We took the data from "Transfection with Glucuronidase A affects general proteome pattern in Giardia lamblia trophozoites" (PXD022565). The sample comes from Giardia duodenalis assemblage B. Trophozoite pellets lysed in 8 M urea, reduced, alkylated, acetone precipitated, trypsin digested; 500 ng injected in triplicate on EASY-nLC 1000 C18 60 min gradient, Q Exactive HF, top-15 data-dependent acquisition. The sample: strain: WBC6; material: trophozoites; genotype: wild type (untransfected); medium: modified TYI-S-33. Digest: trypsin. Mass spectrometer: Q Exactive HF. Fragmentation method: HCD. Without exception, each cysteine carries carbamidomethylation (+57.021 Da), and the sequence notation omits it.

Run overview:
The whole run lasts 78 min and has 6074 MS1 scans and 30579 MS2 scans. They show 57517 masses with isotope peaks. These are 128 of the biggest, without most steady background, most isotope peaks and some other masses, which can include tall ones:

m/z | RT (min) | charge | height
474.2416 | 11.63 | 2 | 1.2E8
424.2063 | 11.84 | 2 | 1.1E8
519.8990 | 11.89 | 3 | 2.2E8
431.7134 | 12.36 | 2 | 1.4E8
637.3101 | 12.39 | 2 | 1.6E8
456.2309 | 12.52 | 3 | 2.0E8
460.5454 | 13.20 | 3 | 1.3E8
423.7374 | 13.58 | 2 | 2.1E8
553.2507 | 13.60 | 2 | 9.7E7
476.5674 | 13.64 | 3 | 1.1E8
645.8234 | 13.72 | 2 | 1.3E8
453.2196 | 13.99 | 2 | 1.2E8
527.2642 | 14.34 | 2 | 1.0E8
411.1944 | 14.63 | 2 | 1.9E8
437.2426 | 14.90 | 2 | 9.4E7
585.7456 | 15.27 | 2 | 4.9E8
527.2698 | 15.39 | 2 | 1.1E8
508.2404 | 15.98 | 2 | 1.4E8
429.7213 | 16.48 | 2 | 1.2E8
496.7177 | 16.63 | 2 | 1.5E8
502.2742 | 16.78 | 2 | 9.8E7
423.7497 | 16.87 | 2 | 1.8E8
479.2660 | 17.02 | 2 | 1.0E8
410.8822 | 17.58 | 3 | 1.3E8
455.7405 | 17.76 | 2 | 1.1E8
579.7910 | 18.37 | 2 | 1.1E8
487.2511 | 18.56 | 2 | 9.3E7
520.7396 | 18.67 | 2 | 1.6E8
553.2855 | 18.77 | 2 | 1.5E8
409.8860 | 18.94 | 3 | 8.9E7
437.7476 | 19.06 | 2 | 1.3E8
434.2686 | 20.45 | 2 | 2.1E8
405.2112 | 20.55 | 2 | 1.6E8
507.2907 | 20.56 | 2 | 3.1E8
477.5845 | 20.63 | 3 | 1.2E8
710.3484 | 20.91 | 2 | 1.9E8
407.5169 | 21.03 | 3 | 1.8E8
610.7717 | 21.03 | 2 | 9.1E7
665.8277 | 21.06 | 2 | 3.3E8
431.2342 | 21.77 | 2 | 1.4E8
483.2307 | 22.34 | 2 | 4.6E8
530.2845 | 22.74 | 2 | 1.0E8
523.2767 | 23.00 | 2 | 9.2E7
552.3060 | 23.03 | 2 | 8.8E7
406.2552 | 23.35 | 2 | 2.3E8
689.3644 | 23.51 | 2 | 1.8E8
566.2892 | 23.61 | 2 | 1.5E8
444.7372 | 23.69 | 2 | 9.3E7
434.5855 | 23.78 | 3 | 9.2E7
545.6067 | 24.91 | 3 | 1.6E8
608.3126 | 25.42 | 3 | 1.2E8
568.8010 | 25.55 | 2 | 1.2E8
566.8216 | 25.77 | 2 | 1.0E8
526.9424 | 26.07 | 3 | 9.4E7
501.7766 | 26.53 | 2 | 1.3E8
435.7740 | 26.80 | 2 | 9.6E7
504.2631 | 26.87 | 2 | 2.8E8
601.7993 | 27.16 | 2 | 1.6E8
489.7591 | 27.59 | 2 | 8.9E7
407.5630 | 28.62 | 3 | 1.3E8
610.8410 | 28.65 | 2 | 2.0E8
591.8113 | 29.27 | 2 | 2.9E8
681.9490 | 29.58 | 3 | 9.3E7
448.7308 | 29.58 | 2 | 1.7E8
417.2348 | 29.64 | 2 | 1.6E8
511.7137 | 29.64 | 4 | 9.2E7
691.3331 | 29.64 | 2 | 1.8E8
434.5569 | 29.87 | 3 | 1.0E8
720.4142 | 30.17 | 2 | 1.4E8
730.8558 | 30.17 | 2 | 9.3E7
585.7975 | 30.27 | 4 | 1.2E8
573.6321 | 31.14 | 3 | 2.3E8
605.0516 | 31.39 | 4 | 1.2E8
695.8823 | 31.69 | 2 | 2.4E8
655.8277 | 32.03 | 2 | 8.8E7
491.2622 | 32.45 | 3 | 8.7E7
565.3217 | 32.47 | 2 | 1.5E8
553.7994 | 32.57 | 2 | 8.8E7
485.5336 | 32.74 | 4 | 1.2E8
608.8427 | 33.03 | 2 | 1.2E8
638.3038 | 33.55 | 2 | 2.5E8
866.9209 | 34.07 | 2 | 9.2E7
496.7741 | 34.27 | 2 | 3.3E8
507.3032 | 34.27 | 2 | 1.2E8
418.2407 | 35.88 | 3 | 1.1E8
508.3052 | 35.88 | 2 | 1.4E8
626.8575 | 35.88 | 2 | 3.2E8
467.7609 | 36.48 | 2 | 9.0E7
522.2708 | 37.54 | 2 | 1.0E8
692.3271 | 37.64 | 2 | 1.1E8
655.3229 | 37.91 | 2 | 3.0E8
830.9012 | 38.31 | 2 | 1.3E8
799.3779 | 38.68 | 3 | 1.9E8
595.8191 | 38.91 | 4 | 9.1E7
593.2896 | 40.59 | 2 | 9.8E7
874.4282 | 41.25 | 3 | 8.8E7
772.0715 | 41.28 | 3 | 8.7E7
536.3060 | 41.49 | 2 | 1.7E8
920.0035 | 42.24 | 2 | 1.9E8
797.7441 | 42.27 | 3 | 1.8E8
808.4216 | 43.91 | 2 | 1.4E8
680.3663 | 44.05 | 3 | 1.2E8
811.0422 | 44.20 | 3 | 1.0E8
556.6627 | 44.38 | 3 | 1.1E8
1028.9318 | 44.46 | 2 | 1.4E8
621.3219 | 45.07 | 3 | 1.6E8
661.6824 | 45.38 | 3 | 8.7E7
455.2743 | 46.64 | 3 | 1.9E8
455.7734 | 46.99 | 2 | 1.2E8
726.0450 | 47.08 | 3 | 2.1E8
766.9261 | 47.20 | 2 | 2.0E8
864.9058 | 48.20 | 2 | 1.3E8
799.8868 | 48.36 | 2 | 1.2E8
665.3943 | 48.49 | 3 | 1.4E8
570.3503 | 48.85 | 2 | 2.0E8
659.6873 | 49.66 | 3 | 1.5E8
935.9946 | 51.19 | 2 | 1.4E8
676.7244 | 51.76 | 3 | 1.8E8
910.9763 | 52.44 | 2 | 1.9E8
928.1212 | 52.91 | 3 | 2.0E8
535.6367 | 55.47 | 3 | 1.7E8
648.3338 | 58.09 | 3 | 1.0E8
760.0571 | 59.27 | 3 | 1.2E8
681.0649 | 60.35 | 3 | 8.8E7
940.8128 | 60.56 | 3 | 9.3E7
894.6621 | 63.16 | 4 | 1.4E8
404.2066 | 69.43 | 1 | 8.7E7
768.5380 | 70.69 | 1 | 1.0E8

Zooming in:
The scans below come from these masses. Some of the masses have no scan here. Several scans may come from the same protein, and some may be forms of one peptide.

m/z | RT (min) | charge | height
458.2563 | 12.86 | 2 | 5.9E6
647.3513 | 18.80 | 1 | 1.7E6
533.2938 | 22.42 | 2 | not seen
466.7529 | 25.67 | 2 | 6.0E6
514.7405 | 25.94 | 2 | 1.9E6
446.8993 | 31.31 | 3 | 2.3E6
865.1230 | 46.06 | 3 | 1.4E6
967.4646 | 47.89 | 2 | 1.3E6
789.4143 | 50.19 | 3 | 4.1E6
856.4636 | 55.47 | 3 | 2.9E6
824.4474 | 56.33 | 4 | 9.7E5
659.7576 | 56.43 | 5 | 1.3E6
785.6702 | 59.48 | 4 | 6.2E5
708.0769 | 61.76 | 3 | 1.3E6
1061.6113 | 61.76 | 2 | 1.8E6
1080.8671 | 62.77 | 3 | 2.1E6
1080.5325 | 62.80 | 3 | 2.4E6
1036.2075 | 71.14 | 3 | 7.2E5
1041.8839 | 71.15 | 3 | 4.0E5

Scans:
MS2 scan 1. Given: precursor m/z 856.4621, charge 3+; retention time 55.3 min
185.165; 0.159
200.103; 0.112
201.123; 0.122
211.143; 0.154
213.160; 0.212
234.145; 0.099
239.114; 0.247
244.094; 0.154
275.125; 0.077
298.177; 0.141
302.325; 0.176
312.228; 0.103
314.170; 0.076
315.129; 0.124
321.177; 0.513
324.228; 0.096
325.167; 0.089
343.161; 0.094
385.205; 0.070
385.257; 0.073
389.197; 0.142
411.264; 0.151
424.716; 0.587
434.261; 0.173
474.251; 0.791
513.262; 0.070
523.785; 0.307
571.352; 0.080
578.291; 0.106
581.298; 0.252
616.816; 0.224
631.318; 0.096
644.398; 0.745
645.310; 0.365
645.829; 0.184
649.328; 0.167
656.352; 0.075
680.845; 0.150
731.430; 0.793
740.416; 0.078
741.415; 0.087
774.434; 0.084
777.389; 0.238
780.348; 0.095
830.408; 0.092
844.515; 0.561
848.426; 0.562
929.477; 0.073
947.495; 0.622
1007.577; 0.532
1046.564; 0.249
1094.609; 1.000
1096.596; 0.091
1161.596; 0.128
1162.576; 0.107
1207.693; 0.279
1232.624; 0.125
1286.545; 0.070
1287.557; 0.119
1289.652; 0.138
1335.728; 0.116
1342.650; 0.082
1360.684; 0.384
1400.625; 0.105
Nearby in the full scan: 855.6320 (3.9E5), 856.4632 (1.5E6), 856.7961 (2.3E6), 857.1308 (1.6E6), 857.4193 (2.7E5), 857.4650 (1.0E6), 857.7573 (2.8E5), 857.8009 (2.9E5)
Plausible peptides: {"HTPELAQAVVDAGAISYISPLISSK": 0.99}
Fragment matches:
ion	m/z
y10	1094.609
y7	731.430
b9^2	474.251
y6	644.398
b9	947.495
b8^2	424.716
b8	848.426
y8	844.515
y9	1007.577
y3	321.177
b14	1360.684
b10^2	523.785
y11	1207.693
b11^2	581.298
b10	1046.564
b2	239.114
b7	777.389
b12^2	616.816
y4	434.261
b6	649.328
DAG internal	244.094
PL internal	211.143
b14^2	680.845
b7^2	389.197
ISP internal	298.177
b13	1289.652
b11	1161.596
b12	1232.624
DAGA internal	315.129
IS internal	201.123
AQ internal	200.103
b5	578.291
y2	234.145
PLI internal	324.228
b6-H2O	631.318
VDAG internal	343.161
b8-H2O	830.408
b6^2	325.167
ELA internal	314.170
b9-H2O	929.477
AVVD internal	385.205

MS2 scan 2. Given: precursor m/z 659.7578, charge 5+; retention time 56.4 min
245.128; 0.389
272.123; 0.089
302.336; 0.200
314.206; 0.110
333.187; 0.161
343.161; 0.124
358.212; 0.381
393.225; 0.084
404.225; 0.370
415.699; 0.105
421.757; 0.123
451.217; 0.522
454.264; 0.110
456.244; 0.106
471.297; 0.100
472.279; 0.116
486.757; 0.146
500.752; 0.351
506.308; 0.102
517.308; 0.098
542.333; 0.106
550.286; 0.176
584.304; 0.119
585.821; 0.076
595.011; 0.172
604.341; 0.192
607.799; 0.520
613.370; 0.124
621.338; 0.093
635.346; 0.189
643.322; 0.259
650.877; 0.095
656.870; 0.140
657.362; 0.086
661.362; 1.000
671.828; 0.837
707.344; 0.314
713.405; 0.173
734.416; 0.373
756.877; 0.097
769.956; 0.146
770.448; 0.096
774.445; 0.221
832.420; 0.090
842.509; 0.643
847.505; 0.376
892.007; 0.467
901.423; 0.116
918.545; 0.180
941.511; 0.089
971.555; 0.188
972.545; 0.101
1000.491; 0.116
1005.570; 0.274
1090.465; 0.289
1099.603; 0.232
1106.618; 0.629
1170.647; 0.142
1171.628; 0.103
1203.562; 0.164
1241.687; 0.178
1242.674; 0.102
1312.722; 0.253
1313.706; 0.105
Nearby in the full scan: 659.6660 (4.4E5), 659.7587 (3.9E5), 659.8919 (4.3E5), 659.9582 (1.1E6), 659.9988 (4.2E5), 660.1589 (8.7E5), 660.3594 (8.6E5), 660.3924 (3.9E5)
Plausible peptides: {"HNEHLAQAVVDAGAVPFLIAAAQEPELSLKR": 0.99}
Fragment matches:
ion	m/z
b13^2	671.828
y7	842.509
b8^2	451.217
b11^2	607.799
y16^2	892.007
PF internal	245.128
PFL internal	358.212
b9^2	500.752
b14^2	707.344
y19^2	1005.570
b12^2	643.322
y12	1312.722
y9	1099.603
y8	971.555
y11	1241.687
b10^2	550.286
y13^2	713.405
y16^3	595.011
y14^2	769.956
y10	1170.647
y12^2	656.870
PFLIAA internal	613.370
b6-NH3^2	343.161
y7^2	421.757
b8	901.423
b9	1000.491
LSL internal	314.206
PFLIA internal	542.333
b7^2	415.699
PFLI internal	471.297
b15^2	756.877
y11^2	621.338
y10^2	585.821

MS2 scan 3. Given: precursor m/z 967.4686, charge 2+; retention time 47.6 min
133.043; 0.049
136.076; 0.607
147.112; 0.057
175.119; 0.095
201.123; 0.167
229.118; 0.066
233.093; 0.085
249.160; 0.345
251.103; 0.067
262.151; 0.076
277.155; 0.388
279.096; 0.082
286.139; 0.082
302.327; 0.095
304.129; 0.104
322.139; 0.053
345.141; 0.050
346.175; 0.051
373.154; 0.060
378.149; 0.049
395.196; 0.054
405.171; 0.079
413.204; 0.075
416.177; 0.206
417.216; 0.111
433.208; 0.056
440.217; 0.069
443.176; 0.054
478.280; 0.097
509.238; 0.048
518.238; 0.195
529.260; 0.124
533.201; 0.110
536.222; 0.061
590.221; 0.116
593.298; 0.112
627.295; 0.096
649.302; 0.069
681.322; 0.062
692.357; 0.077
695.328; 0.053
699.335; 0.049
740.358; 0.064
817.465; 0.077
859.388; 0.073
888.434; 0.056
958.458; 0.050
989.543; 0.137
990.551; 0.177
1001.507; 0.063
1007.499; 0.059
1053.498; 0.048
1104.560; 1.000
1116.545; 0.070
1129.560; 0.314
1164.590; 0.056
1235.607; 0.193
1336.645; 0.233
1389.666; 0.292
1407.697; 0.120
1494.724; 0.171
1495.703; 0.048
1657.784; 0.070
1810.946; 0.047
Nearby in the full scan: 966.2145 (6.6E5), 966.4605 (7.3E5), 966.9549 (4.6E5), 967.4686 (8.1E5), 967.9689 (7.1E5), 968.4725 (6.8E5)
Plausible peptides: {"YLYSATMPSEVVDTMVK": 0.99}
Fragment matches:
ion	m/z
y10	1104.560
Y immonium	136.076
b2	277.155
a2	249.160
y13-H2O	1389.666
y12	1336.645
y11	1235.607
y14	1494.724
EV-CO internal	201.123
y13	1407.697
y5	593.298
YSA-H2O internal	304.129
PSEVVD internal	627.295
YS-H2O internal	233.093
y6	692.357
PSEV internal	413.204
y15	1657.784
b3	440.217
YS internal	251.103
EV internal	229.118
b6-H2O	681.322
y9	1007.499
y1	147.112
YSA internal	322.139
parent-H2O^2	958.458
b6	699.335
b4-H2O	509.238

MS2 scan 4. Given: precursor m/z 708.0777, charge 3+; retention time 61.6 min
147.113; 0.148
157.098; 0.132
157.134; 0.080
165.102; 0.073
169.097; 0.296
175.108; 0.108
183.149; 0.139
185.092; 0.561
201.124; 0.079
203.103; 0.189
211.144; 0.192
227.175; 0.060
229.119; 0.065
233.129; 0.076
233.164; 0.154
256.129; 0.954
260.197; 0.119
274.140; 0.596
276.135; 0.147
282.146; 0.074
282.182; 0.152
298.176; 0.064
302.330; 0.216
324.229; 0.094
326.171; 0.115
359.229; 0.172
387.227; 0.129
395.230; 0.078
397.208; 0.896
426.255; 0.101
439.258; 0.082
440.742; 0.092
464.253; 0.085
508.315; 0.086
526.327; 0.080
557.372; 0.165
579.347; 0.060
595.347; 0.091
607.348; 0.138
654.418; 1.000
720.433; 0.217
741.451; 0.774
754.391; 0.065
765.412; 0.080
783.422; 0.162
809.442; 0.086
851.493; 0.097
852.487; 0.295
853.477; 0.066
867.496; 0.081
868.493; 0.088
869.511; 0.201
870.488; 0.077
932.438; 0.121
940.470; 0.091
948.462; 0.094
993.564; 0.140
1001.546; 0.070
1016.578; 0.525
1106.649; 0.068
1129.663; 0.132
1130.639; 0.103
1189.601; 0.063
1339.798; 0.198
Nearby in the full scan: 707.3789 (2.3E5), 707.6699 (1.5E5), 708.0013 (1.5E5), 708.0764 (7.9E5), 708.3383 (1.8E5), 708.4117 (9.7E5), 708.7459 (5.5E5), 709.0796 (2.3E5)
Plausible peptides: {"TTALPALDPLLFQSPPSILK": 0.99}
Fragment matches:
ion	m/z
y6	654.418
b3-H2O	256.129
PALD internal	397.208
y7	741.451
b3	274.140
b2-H2O	185.092
y9	1016.578
PA internal	169.097
y8-NH3	852.487
y8	869.511
y12	1339.798
LP internal	211.144
b2	203.103
a4	359.229
b8	783.422
ALP internal	282.182
y1	147.113
FQ internal	276.135
b10	993.564
LP-CO internal	183.149
PALDPL internal	607.348
y10	1129.663
b4	387.227
y2	260.197
LDP internal	326.171
a2	175.108
y8-H2O^2	426.255
y8-H2O	851.493
PLL internal	324.229
PPSIL internal	508.315
LDPL internal	439.258
b8-H2O	765.412
SI internal	201.124
PPSI internal	395.230
SPP internal	282.146
b11	1106.649
LD internal	229.119
PSI internal	298.176
LL internal	227.175

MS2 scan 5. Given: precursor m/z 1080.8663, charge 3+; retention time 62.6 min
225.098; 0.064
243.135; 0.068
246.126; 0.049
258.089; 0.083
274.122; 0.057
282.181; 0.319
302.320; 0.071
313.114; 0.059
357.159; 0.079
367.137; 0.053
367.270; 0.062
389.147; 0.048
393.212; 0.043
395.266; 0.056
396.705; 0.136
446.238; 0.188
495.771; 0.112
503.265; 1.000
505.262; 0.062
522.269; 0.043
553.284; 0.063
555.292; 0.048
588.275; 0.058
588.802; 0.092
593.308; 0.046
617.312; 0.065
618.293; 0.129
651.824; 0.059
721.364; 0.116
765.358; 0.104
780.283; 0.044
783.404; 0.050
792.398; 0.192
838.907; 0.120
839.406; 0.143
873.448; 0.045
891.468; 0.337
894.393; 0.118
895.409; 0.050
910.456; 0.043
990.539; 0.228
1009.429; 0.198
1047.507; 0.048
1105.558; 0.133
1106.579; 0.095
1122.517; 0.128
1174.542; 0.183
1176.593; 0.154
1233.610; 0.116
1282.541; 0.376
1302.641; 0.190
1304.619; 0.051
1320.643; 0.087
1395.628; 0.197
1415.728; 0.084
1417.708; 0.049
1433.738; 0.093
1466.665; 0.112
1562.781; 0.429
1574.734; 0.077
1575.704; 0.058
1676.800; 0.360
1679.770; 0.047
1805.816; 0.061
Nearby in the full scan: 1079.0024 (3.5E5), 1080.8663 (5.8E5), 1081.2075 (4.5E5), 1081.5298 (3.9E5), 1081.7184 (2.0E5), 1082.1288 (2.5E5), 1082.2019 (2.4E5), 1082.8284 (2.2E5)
Plausible peptides: {"HSPSLAQAVVDAGSLEPLAICLDEFDPCVK selected as M+2": 0.99}
Fragment matches:
ion	m/z
y4	503.265
b16	1562.781
y10	1282.541
y14	1676.800
b9	891.468
PLA internal	282.181
b10	990.539
y8	1009.429
y11	1395.628
b8	792.398
b14-H2O	1302.641
b9^2	446.238
b12	1176.593
y14^2+i	839.406
b8^2	396.705
b11	1105.558
y5	618.293
y9	1122.517
y14^2	838.907
y7	894.393
b13	1233.610
b7	721.364
b10^2	495.771
y12	1466.665
y6	765.358
b22-H2O^2	1106.579
b15	1433.738
b12^2	588.802
b14	1320.643
PC internal	258.089
PCV internal	357.159
LE internal	243.135
b13^2	617.312
b2	225.098
b11^2	553.284
b14-H2O^2	651.824
IC internal	274.122
PLAI internal	395.266
IC-CO internal	246.126
CLD internal	389.147
PLAIC internal	555.292
b6	593.308
b9-H2O	873.448
b5	522.269

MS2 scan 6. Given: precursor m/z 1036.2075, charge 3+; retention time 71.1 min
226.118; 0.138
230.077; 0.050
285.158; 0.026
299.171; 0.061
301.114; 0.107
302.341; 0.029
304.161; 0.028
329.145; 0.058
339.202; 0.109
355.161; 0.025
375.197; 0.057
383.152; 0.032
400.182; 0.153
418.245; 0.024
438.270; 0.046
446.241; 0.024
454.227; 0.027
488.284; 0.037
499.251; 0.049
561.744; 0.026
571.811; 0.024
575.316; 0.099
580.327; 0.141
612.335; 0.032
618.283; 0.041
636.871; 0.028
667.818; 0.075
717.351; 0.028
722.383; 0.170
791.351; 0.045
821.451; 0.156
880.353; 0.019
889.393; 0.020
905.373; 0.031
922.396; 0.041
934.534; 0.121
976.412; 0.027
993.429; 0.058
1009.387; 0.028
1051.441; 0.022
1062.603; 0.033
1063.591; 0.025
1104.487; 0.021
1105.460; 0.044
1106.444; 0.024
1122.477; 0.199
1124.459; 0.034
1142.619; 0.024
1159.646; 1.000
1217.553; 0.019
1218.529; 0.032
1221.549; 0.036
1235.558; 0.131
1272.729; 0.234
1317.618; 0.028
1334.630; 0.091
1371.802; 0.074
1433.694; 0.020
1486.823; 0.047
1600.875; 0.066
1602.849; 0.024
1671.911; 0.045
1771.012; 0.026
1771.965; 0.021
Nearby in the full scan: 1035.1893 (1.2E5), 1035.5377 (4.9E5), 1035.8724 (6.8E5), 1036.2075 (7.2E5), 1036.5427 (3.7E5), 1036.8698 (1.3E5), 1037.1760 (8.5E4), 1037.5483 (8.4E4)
Plausible peptides: {"IANFSEEMAELVVANDVLPQLVFSLAER selected as M+2": 0.99}
Fragment matches:
ion	m/z
y10	1159.646
y11	1272.729
b10	1122.477
y6	722.383
y7	821.451
VAND internal	400.182
y10^2	580.327
PQ internal	226.118
b11	1235.558
y8	934.534
LPQ internal	339.202
AND internal	301.114
y5	575.316
b12	1334.630
y12	1371.802
y14	1600.875
b3	299.171
b9	993.429
NDV internal	329.145
y3	375.197
ND internal	230.077
y13	1486.823
VLPQ internal	438.270
y15	1671.911
b7	791.351
b10-NH3	1105.460
b8	922.396
y4	488.284
y9	1062.603
b11-NH3	1218.529
b8-NH3	905.373
y2	304.161
y11^2	636.871
b9-NH3	976.412
y10-NH3	1142.619
y10-NH3^2	571.811
a4	418.245
b4	446.241
b13	1433.694
b11-H2O	1217.553

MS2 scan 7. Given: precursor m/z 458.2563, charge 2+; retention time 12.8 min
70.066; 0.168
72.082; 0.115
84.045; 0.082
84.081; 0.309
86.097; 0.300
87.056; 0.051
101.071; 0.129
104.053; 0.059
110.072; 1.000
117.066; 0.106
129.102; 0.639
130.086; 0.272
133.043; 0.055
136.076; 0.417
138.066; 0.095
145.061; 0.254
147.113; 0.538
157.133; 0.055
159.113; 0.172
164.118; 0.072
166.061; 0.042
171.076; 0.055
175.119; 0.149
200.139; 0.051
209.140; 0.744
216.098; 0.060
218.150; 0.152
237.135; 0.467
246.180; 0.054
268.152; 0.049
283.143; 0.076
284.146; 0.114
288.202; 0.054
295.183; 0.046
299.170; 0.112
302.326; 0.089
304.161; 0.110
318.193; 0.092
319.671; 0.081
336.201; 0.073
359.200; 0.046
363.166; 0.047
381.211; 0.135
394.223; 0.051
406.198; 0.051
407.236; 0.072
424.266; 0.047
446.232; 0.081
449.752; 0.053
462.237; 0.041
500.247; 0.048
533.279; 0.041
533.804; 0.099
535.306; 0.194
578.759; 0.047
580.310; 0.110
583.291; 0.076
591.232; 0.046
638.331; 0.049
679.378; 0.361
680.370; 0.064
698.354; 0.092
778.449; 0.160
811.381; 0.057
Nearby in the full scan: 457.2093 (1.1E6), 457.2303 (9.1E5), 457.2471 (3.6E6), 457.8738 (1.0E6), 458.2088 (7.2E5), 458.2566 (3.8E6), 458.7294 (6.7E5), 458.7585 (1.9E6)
Plausible peptides: {"HVVAQYAK": 0.99}
Fragment matches:
ion	m/z
H immonium	110.072
a2	209.140
y1-H2O	129.102
y1	147.113
b2	237.135
Y immonium	136.076
y6	679.378
K-NH3 immonium	84.081
y1-NH3	130.086
b5	535.306
y7	778.449
y2	218.150
y3	381.211
Q immonium	101.071
V immonium	72.082
VAQ internal	299.170
y5	580.310
b3-H2O	318.193
b6	698.354
Q-NH3 immonium	84.045
b3	336.201
b4	407.236
y2-H2O	200.139
b5^2	268.152
AQY internal	363.166
VAQY internal	462.237

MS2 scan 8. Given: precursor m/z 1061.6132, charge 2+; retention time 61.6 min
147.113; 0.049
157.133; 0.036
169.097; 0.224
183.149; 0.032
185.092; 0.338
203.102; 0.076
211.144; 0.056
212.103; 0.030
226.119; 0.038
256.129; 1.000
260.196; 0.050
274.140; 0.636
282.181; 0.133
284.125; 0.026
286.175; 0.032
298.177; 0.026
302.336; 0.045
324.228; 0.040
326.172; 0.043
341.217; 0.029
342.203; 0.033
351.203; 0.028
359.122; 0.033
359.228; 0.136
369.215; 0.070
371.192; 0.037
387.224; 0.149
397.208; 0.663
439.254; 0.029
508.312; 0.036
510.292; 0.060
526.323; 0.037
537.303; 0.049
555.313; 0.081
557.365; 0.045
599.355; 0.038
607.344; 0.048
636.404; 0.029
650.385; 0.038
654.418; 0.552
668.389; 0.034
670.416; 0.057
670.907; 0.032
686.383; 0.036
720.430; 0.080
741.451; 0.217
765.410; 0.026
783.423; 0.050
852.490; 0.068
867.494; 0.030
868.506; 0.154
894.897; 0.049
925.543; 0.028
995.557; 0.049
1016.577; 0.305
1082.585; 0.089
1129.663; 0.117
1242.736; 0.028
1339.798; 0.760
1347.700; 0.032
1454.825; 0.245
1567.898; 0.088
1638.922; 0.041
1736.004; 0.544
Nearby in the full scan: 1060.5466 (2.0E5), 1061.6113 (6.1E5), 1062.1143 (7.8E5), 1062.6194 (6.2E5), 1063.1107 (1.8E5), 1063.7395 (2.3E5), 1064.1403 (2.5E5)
The same neutral mass as scan 4, at another charge and at about the same time. Recurring here: scan 4's b8, y1, y2, y6, y7, y9, y10 and y12.
Plausible peptides: {"TTALPALDPLLFQSPPSILK": 0.99}
Fragment matches:
ion	m/z
b3-H2O	256.129
y12	1339.798
PALD internal	397.208
b3	274.140
y6	654.418
y16	1736.004
b2-H2O	185.092
y9	1016.577
y13	1454.825
PA internal	169.097
y7	741.451
y16^2	868.506
b4	387.224
a4	359.228
ALP internal	282.181
y10	1129.663
y14	1567.898
b6	555.313
b2	203.102
b4-H2O	369.215
LP internal	211.144
b8	783.423
y2	260.196
y1	147.113
b6-H2O	537.303
PALDPL internal	607.344
y5	557.365
LDP internal	326.172
PLL internal	324.228
PLLFQ internal	599.355
b7-H2O	650.385
PPSIL internal	508.312
PLLFQS internal	686.383
TAL internal	286.175
LP-CO internal	183.149
y6-H2O	636.404
LDPL internal	439.254
y11	1242.736
PSI internal	298.177
b8-H2O	765.410

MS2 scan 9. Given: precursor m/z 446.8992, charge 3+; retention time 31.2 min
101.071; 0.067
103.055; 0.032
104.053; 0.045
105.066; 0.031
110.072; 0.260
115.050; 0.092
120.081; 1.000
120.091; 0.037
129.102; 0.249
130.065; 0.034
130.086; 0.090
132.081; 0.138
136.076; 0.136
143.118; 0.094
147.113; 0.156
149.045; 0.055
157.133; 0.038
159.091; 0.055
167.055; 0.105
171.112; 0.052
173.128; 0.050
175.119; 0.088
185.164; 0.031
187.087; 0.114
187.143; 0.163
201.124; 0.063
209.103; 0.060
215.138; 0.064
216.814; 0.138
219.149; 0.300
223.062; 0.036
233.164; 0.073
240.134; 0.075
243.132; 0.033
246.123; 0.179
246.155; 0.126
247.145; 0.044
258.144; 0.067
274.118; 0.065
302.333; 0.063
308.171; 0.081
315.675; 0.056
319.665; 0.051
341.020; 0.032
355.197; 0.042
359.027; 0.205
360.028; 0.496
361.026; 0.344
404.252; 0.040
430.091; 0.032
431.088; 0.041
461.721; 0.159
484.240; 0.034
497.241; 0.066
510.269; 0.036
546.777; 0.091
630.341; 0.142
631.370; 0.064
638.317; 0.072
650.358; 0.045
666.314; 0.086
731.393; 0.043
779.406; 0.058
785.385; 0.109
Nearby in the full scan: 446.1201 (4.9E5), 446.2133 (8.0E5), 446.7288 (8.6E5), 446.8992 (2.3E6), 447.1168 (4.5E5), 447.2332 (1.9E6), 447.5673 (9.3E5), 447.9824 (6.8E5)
Plausible peptides: {"FVVAHFEAYQK": 0.99}
Fragment matches:
ion	m/z
F immonium	120.081
a2	219.149
H immonium	110.072
y1-H2O	129.102
y7^2	461.721
y1	147.113
Y immonium	136.076
y6	785.385
y9^2	546.777
y1-NH3	130.086
VAH internal	308.171
y5	638.317
y2-NH3	258.144
Q immonium	101.071
y8^2	497.241
y5^2	319.665
b2	247.145

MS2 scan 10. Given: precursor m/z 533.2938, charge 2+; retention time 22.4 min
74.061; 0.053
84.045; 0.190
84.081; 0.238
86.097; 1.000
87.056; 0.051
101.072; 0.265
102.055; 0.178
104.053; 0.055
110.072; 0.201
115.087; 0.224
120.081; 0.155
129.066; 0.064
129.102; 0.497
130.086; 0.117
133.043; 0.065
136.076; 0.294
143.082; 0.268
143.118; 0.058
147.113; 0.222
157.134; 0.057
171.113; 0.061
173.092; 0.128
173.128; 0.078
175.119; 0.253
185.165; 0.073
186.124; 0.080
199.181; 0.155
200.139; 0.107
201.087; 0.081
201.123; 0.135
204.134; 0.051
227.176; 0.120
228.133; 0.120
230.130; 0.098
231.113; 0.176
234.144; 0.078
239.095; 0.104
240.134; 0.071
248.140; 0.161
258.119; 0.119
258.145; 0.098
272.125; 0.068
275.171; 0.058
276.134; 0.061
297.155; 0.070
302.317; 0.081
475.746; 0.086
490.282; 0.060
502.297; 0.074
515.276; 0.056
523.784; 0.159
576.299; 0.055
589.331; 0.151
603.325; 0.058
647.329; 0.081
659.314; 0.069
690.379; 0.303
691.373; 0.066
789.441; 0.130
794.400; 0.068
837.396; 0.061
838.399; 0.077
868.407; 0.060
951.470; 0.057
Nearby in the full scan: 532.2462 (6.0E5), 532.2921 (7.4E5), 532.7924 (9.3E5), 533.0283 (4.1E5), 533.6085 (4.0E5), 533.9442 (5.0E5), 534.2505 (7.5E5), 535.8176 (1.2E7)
Plausible peptides: {"QFVTSGGLQK selected as M+1": 0.99}
Fragment matches:
ion	m/z
L/I immonium	86.097
y1-H2O	129.102
y7	690.379
a1	101.072
K-NH3 immonium	84.081
y1	147.113
Q-NH3 immonium	84.045
a2	248.140
parent-H2O^2	523.784
F immonium	120.081
y6	589.331
y8	789.441
GGL internal	228.133
y1-NH3	130.086
y2-NH3	258.145
y5	502.297
b7-H2O	659.314
b2	276.134
y2	275.171
T immonium	74.061

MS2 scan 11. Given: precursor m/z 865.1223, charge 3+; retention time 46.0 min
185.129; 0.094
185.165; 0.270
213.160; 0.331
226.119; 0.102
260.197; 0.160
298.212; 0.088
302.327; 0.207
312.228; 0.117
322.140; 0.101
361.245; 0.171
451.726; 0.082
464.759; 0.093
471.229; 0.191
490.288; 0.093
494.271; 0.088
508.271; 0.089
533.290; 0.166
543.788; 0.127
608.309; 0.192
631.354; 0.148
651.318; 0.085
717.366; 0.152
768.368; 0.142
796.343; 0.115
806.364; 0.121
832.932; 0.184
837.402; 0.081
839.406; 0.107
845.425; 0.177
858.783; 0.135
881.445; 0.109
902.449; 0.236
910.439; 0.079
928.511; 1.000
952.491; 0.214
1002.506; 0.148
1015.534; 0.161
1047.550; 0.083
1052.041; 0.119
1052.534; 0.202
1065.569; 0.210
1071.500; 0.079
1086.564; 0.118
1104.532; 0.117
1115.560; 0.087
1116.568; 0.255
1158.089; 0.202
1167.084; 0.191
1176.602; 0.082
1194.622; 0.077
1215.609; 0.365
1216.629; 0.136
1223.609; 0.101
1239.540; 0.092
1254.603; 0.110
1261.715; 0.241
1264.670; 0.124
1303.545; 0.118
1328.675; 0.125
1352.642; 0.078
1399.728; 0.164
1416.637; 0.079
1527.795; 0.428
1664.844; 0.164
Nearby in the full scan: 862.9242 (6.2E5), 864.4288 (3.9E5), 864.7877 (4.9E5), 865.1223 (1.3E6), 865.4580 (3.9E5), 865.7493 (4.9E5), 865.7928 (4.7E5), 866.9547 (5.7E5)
Plausible peptides: {"ARQDFVQGLAELAQHPQNVETIK selected as M+1": 0.99}
Fragment matches:
ion	m/z
y8	928.511
b14	1527.795
b11	1215.609
b20^2	1116.568
b8	902.449
y9	1065.569
b21-H2O^2	1158.089
b19^2+i	1052.534
b11^2	608.309
b4	471.229
b21^2	1167.084
b15^2	832.932
b7	845.425
y3	361.245
y9^2	533.290
b15	1664.844
b13	1399.728
b9	1015.534
y2	260.197
b6	717.366
b18^2	1002.506
parent-H2O^3	858.783
b10^2	543.788
y11	1264.670
b19^2	1052.041
b10	1086.564
b16^2	881.445
PQ internal	226.119
b22^2	1223.609
LA internal	185.129
y4	490.288
y8^2	464.759
b9^2	508.271
y9-H2O	1047.550
b8^2	451.726
y10-NH3	1176.602

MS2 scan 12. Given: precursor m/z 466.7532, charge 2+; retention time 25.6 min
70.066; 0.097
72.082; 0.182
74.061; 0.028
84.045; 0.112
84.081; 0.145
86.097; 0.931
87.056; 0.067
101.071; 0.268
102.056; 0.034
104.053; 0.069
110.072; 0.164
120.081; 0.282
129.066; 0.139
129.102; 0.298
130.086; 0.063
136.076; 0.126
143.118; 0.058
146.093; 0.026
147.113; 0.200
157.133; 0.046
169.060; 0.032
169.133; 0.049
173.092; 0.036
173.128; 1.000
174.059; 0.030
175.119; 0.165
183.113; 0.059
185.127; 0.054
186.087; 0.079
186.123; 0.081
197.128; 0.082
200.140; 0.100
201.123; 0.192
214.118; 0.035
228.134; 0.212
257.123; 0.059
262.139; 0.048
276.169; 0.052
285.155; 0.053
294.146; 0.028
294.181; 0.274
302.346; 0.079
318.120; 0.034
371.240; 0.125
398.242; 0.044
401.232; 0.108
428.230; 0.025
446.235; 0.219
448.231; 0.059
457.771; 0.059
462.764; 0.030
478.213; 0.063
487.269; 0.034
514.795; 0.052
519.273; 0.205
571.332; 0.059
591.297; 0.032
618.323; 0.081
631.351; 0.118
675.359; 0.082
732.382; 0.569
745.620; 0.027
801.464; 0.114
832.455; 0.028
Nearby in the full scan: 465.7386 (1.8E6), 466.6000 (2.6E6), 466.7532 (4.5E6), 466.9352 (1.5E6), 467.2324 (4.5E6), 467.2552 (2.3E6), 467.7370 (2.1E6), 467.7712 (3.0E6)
Plausible peptides: {"SLGGVALCR": 0.99}
Fragment matches:
ion	m/z
a2	173.128
L/I immonium	86.097
y7	732.382
LGG internal	228.134
y4	519.273
b2	201.123
V immonium	72.082
y1	175.119
y6	675.359
y3	448.231
b2-H2O	183.113
AL internal	185.127
GGVA internal	285.155
AL-CO internal	157.133
GGV internal	214.118
y2-NH3	318.120

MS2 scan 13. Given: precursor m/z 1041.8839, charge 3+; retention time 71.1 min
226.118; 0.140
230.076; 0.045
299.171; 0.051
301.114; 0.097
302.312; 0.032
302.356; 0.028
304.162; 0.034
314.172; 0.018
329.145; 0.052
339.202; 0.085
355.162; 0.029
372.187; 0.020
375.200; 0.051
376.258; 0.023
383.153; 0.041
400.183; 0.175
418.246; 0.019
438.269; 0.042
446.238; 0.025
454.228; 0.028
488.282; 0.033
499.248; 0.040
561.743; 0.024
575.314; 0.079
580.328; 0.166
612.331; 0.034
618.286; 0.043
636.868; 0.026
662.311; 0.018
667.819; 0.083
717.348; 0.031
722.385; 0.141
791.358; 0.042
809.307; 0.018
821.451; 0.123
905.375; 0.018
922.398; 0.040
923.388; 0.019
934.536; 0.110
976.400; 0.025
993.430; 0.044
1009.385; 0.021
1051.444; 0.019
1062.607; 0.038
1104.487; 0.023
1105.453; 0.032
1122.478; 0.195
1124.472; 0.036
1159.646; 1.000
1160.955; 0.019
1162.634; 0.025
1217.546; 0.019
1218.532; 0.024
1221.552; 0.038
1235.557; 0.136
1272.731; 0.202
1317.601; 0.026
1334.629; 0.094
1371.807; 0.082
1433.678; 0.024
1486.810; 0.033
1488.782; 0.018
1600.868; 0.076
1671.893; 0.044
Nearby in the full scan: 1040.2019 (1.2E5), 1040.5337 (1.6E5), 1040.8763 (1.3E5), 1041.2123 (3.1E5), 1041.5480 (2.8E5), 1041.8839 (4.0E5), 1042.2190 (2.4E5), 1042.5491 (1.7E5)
Plausible peptides: {"IANFSEEM[Oxidation]AELVVANDVLPQLVFSLAER selected as M+3": 0.75, "IANFSEEMAELVVANDVLP[Oxidation]QLVFSLAER selected as M+3": 0.15}
These differ only in where the modification sits.
Fragment matches for the first candidate:
ion	m/z
y10	1159.646
y11	1272.731
VAND internal	400.183
y10^2	580.328
y6	722.385
PQ internal	226.118
y7	821.451
y8	934.536
AND internal	301.114
LPQ internal	339.202
y12	1371.807
y5	575.314
y14	1600.868
NDV internal	329.145
b3	299.171
y3	375.200
ND internal	230.076
y15	1671.893
VLPQ internal	438.269
b7	791.358
y2	304.162
y4	488.282
y11^2	636.868
b4	446.238
a4	418.246
AEL internal	314.172
b6	662.311

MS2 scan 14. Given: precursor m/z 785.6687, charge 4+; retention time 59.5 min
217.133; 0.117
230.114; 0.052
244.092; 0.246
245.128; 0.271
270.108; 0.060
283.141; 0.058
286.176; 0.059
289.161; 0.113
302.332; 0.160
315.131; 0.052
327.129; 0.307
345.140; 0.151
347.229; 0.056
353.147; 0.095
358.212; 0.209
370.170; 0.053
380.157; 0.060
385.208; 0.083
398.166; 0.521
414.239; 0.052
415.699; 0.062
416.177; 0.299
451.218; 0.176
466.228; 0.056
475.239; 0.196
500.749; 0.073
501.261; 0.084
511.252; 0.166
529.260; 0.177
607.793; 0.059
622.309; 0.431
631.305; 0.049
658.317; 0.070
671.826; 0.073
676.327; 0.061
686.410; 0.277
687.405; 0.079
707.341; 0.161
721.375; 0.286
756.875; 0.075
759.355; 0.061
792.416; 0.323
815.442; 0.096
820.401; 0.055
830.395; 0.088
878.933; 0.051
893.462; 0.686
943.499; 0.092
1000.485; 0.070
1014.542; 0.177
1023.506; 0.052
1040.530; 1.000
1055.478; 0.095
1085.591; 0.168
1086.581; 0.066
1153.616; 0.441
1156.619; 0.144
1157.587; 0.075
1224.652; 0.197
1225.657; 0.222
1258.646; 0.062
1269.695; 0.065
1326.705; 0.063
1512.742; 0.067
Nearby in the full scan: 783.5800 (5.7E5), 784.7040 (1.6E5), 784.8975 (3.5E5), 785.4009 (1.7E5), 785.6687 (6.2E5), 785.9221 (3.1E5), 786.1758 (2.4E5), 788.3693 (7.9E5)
Plausible peptides: {"HNEHLAQAVVDAGAVPFLIAAAQEPELSLK selected as M+1": 0.99}
Fragment matches:
ion	m/z
b23-H2O^2	1153.616
y6	686.410
DAG internal	244.092
PFL internal	358.212
y9	1014.542
b8^2	451.218
y10	1085.591
b14^2	707.341
y11	1156.619
y7	815.442
y8	943.499
b7	830.395
AVVD internal	385.208
b15^2	756.875
b13^2	671.826
b9^2	500.749
b9	1000.485
b15	1512.742
y12	1269.695
b7^2	415.699
b11^2	607.793
y5-H2O^2	286.176
y3	347.229
DAGA internal	315.131
b17^2	878.933
b5	631.305

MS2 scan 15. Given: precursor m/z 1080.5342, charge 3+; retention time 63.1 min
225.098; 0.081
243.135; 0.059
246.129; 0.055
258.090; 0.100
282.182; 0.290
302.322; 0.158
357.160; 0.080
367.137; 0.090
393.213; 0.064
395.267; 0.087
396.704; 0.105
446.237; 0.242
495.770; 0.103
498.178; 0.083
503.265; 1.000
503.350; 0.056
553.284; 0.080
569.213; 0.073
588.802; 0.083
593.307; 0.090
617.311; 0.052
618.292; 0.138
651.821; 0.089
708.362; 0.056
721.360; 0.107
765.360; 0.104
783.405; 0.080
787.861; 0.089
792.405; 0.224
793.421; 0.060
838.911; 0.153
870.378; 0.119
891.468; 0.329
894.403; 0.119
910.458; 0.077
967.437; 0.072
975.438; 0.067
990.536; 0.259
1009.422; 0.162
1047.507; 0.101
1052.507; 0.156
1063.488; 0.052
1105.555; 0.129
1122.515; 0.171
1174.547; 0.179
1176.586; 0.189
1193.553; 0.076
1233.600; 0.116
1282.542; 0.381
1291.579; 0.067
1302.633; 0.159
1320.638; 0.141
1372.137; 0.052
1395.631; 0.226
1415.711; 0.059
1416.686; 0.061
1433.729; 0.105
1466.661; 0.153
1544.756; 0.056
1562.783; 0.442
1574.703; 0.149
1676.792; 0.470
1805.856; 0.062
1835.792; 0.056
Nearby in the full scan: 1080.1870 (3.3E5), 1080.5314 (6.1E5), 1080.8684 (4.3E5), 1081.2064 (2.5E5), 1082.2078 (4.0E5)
Plausible peptides: {"HSPSLAQAVVDAGSLEPLAICLDEFDPCVK selected as M+1": 0.99}
Fragment matches:
ion	m/z
y4	503.265
y14	1676.792
b16	1562.783
y10	1282.542
b9	891.468
PLA internal	282.182
b10	990.536
b9^2	446.237
y11	1395.631
b8	792.405
b12	1176.586
y21^2	1174.547
y9	1122.515
y8	1009.422
b14-H2O	1302.633
y12	1466.661
y14^2	838.911
b14	1320.638
y5	618.292
b11	1105.555
y7	894.403
b13	1233.600
b7	721.360
b15	1433.729
b8^2	396.704
y6	765.360
b10^2	495.770
PC internal	258.090
b6	593.307
b14-H2O^2	651.821
PLAI internal	395.267
b12^2	588.802
b2	225.098
b11^2	553.284
PCV internal	357.160
y15	1805.856
b15-NH3	1416.686
LE internal	243.135
y26^2	1415.711
b16-H2O	1544.756
b15-H2O^2	708.362
b13^2	617.311

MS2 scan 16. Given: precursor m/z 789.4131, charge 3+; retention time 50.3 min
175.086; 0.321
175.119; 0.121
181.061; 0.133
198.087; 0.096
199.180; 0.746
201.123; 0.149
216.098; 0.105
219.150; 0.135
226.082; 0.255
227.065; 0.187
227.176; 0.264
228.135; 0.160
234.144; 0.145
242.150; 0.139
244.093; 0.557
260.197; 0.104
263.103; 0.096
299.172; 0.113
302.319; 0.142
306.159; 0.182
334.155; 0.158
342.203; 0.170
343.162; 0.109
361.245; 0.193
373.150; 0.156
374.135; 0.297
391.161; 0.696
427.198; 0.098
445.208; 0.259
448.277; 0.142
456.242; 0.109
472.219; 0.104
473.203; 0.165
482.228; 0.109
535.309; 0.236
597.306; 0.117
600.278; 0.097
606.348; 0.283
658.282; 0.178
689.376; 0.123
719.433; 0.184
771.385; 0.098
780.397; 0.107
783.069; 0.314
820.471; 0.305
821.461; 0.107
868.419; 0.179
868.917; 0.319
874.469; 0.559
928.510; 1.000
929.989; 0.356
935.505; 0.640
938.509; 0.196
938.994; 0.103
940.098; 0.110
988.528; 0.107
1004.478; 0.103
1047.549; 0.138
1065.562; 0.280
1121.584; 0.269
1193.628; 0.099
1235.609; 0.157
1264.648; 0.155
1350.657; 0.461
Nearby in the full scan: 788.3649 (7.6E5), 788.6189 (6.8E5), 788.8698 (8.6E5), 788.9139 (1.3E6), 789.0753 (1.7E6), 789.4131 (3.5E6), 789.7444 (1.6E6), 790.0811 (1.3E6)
Plausible peptides: {"QDFVQGLAELAQHPQNVETIK selected as M+1": 0.99}
Fragment matches:
ion	m/z
y8	928.510
b3	391.161
y16^2	874.469
b2	244.093
y17-NH3^2	929.989
parent-H2O^3	783.069
b3-NH3	374.135
y9	1065.562
b2-H2O	226.082
y17^2	938.509
y3	361.245
b2-NH3	227.065
b6-NH3	658.282
b4-NH3	473.203
VQ internal	228.135
b3-H2O	373.150
GLA internal	242.150
y9-H2O	1047.549
y12^2	689.376
QGL internal	299.172
y8-NH3^2	456.242
NVE internal	343.162
a2	216.098
y2	260.197
b4-H2O	472.219
y10	1193.628
b5-H2O	600.278
DF internal	263.103

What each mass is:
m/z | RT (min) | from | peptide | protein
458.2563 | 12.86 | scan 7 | HVVAQYAK | Axoneme central apparatus protein (A0A132NYU0)
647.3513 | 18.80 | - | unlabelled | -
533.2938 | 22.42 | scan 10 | QFVTSGGLQK selected as M+1 | Axoneme central apparatus protein (A0A132NYU0)
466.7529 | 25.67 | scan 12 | SLGGVALCR | Axoneme central apparatus protein (A0A132NYU0)
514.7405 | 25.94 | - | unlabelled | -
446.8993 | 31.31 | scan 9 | FVVAHFEAYQK | Axoneme central apparatus protein (A0A132NYU0)
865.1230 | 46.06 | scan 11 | ARQDFVQGLAELAQHPQNVETIK selected as M+1 | Axoneme central apparatus protein (A0A132NYU0)
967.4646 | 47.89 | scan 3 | YLYSATMPSEVVDTMVK | -
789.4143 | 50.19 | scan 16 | QDFVQGLAELAQHPQNVETIK selected as M+1 | Axoneme central apparatus protein (A0A132NYU0)
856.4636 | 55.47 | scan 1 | HTPELAQAVVDAGAISYISPLISSK | Axoneme central apparatus protein (A0A132NYU0)
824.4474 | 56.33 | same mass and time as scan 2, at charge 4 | HNEHLAQAVVDAGAVPFLIAAAQEPELSLKR | Axoneme central apparatus protein (A0A132NYU0)
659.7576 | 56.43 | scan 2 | HNEHLAQAVVDAGAVPFLIAAAQEPELSLKR | Axoneme central apparatus protein (A0A132NYU0)
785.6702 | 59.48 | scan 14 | HNEHLAQAVVDAGAVPFLIAAAQEPELSLK selected as M+1 | Axoneme central apparatus protein (A0A132NYU0)
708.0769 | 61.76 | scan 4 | TTALPALDPLLFQSPPSILK | Axoneme central apparatus protein (A0A132NYU0)
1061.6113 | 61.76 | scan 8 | TTALPALDPLLFQSPPSILK | Axoneme central apparatus protein (A0A132NYU0)
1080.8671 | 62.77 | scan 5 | HSPSLAQAVVDAGSLEPLAICLDEFDPCVK selected as M+2 | Axoneme central apparatus protein (A0A132NYU0)
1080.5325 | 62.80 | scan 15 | HSPSLAQAVVDAGSLEPLAICLDEFDPCVK selected as M+1 | Axoneme central apparatus protein (A0A132NYU0)
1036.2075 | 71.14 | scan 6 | IANFSEEMAELVVANDVLPQLVFSLAER selected as M+2 | Axoneme central apparatus protein (A0A132NYU0)
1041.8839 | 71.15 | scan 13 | IANFSEEM[Oxidation]AELVVANDVLPQLVFSLAER selected as M+3 (site uncertain) | Axoneme central apparatus protein (A0A132NYU0)

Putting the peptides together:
- Scans 1, 2, 4, 5, 6, 7, 8, 9, 10, 11, 12, 13, 14, 15 and 16: 12 peptides of Axoneme central apparatus protein (QR46_0769, A0A132NYU0). These scans cover residues 6-48, 69-96, 114-143, 156-186, 198-222, 412-439 and 450-459 of its 502 residues.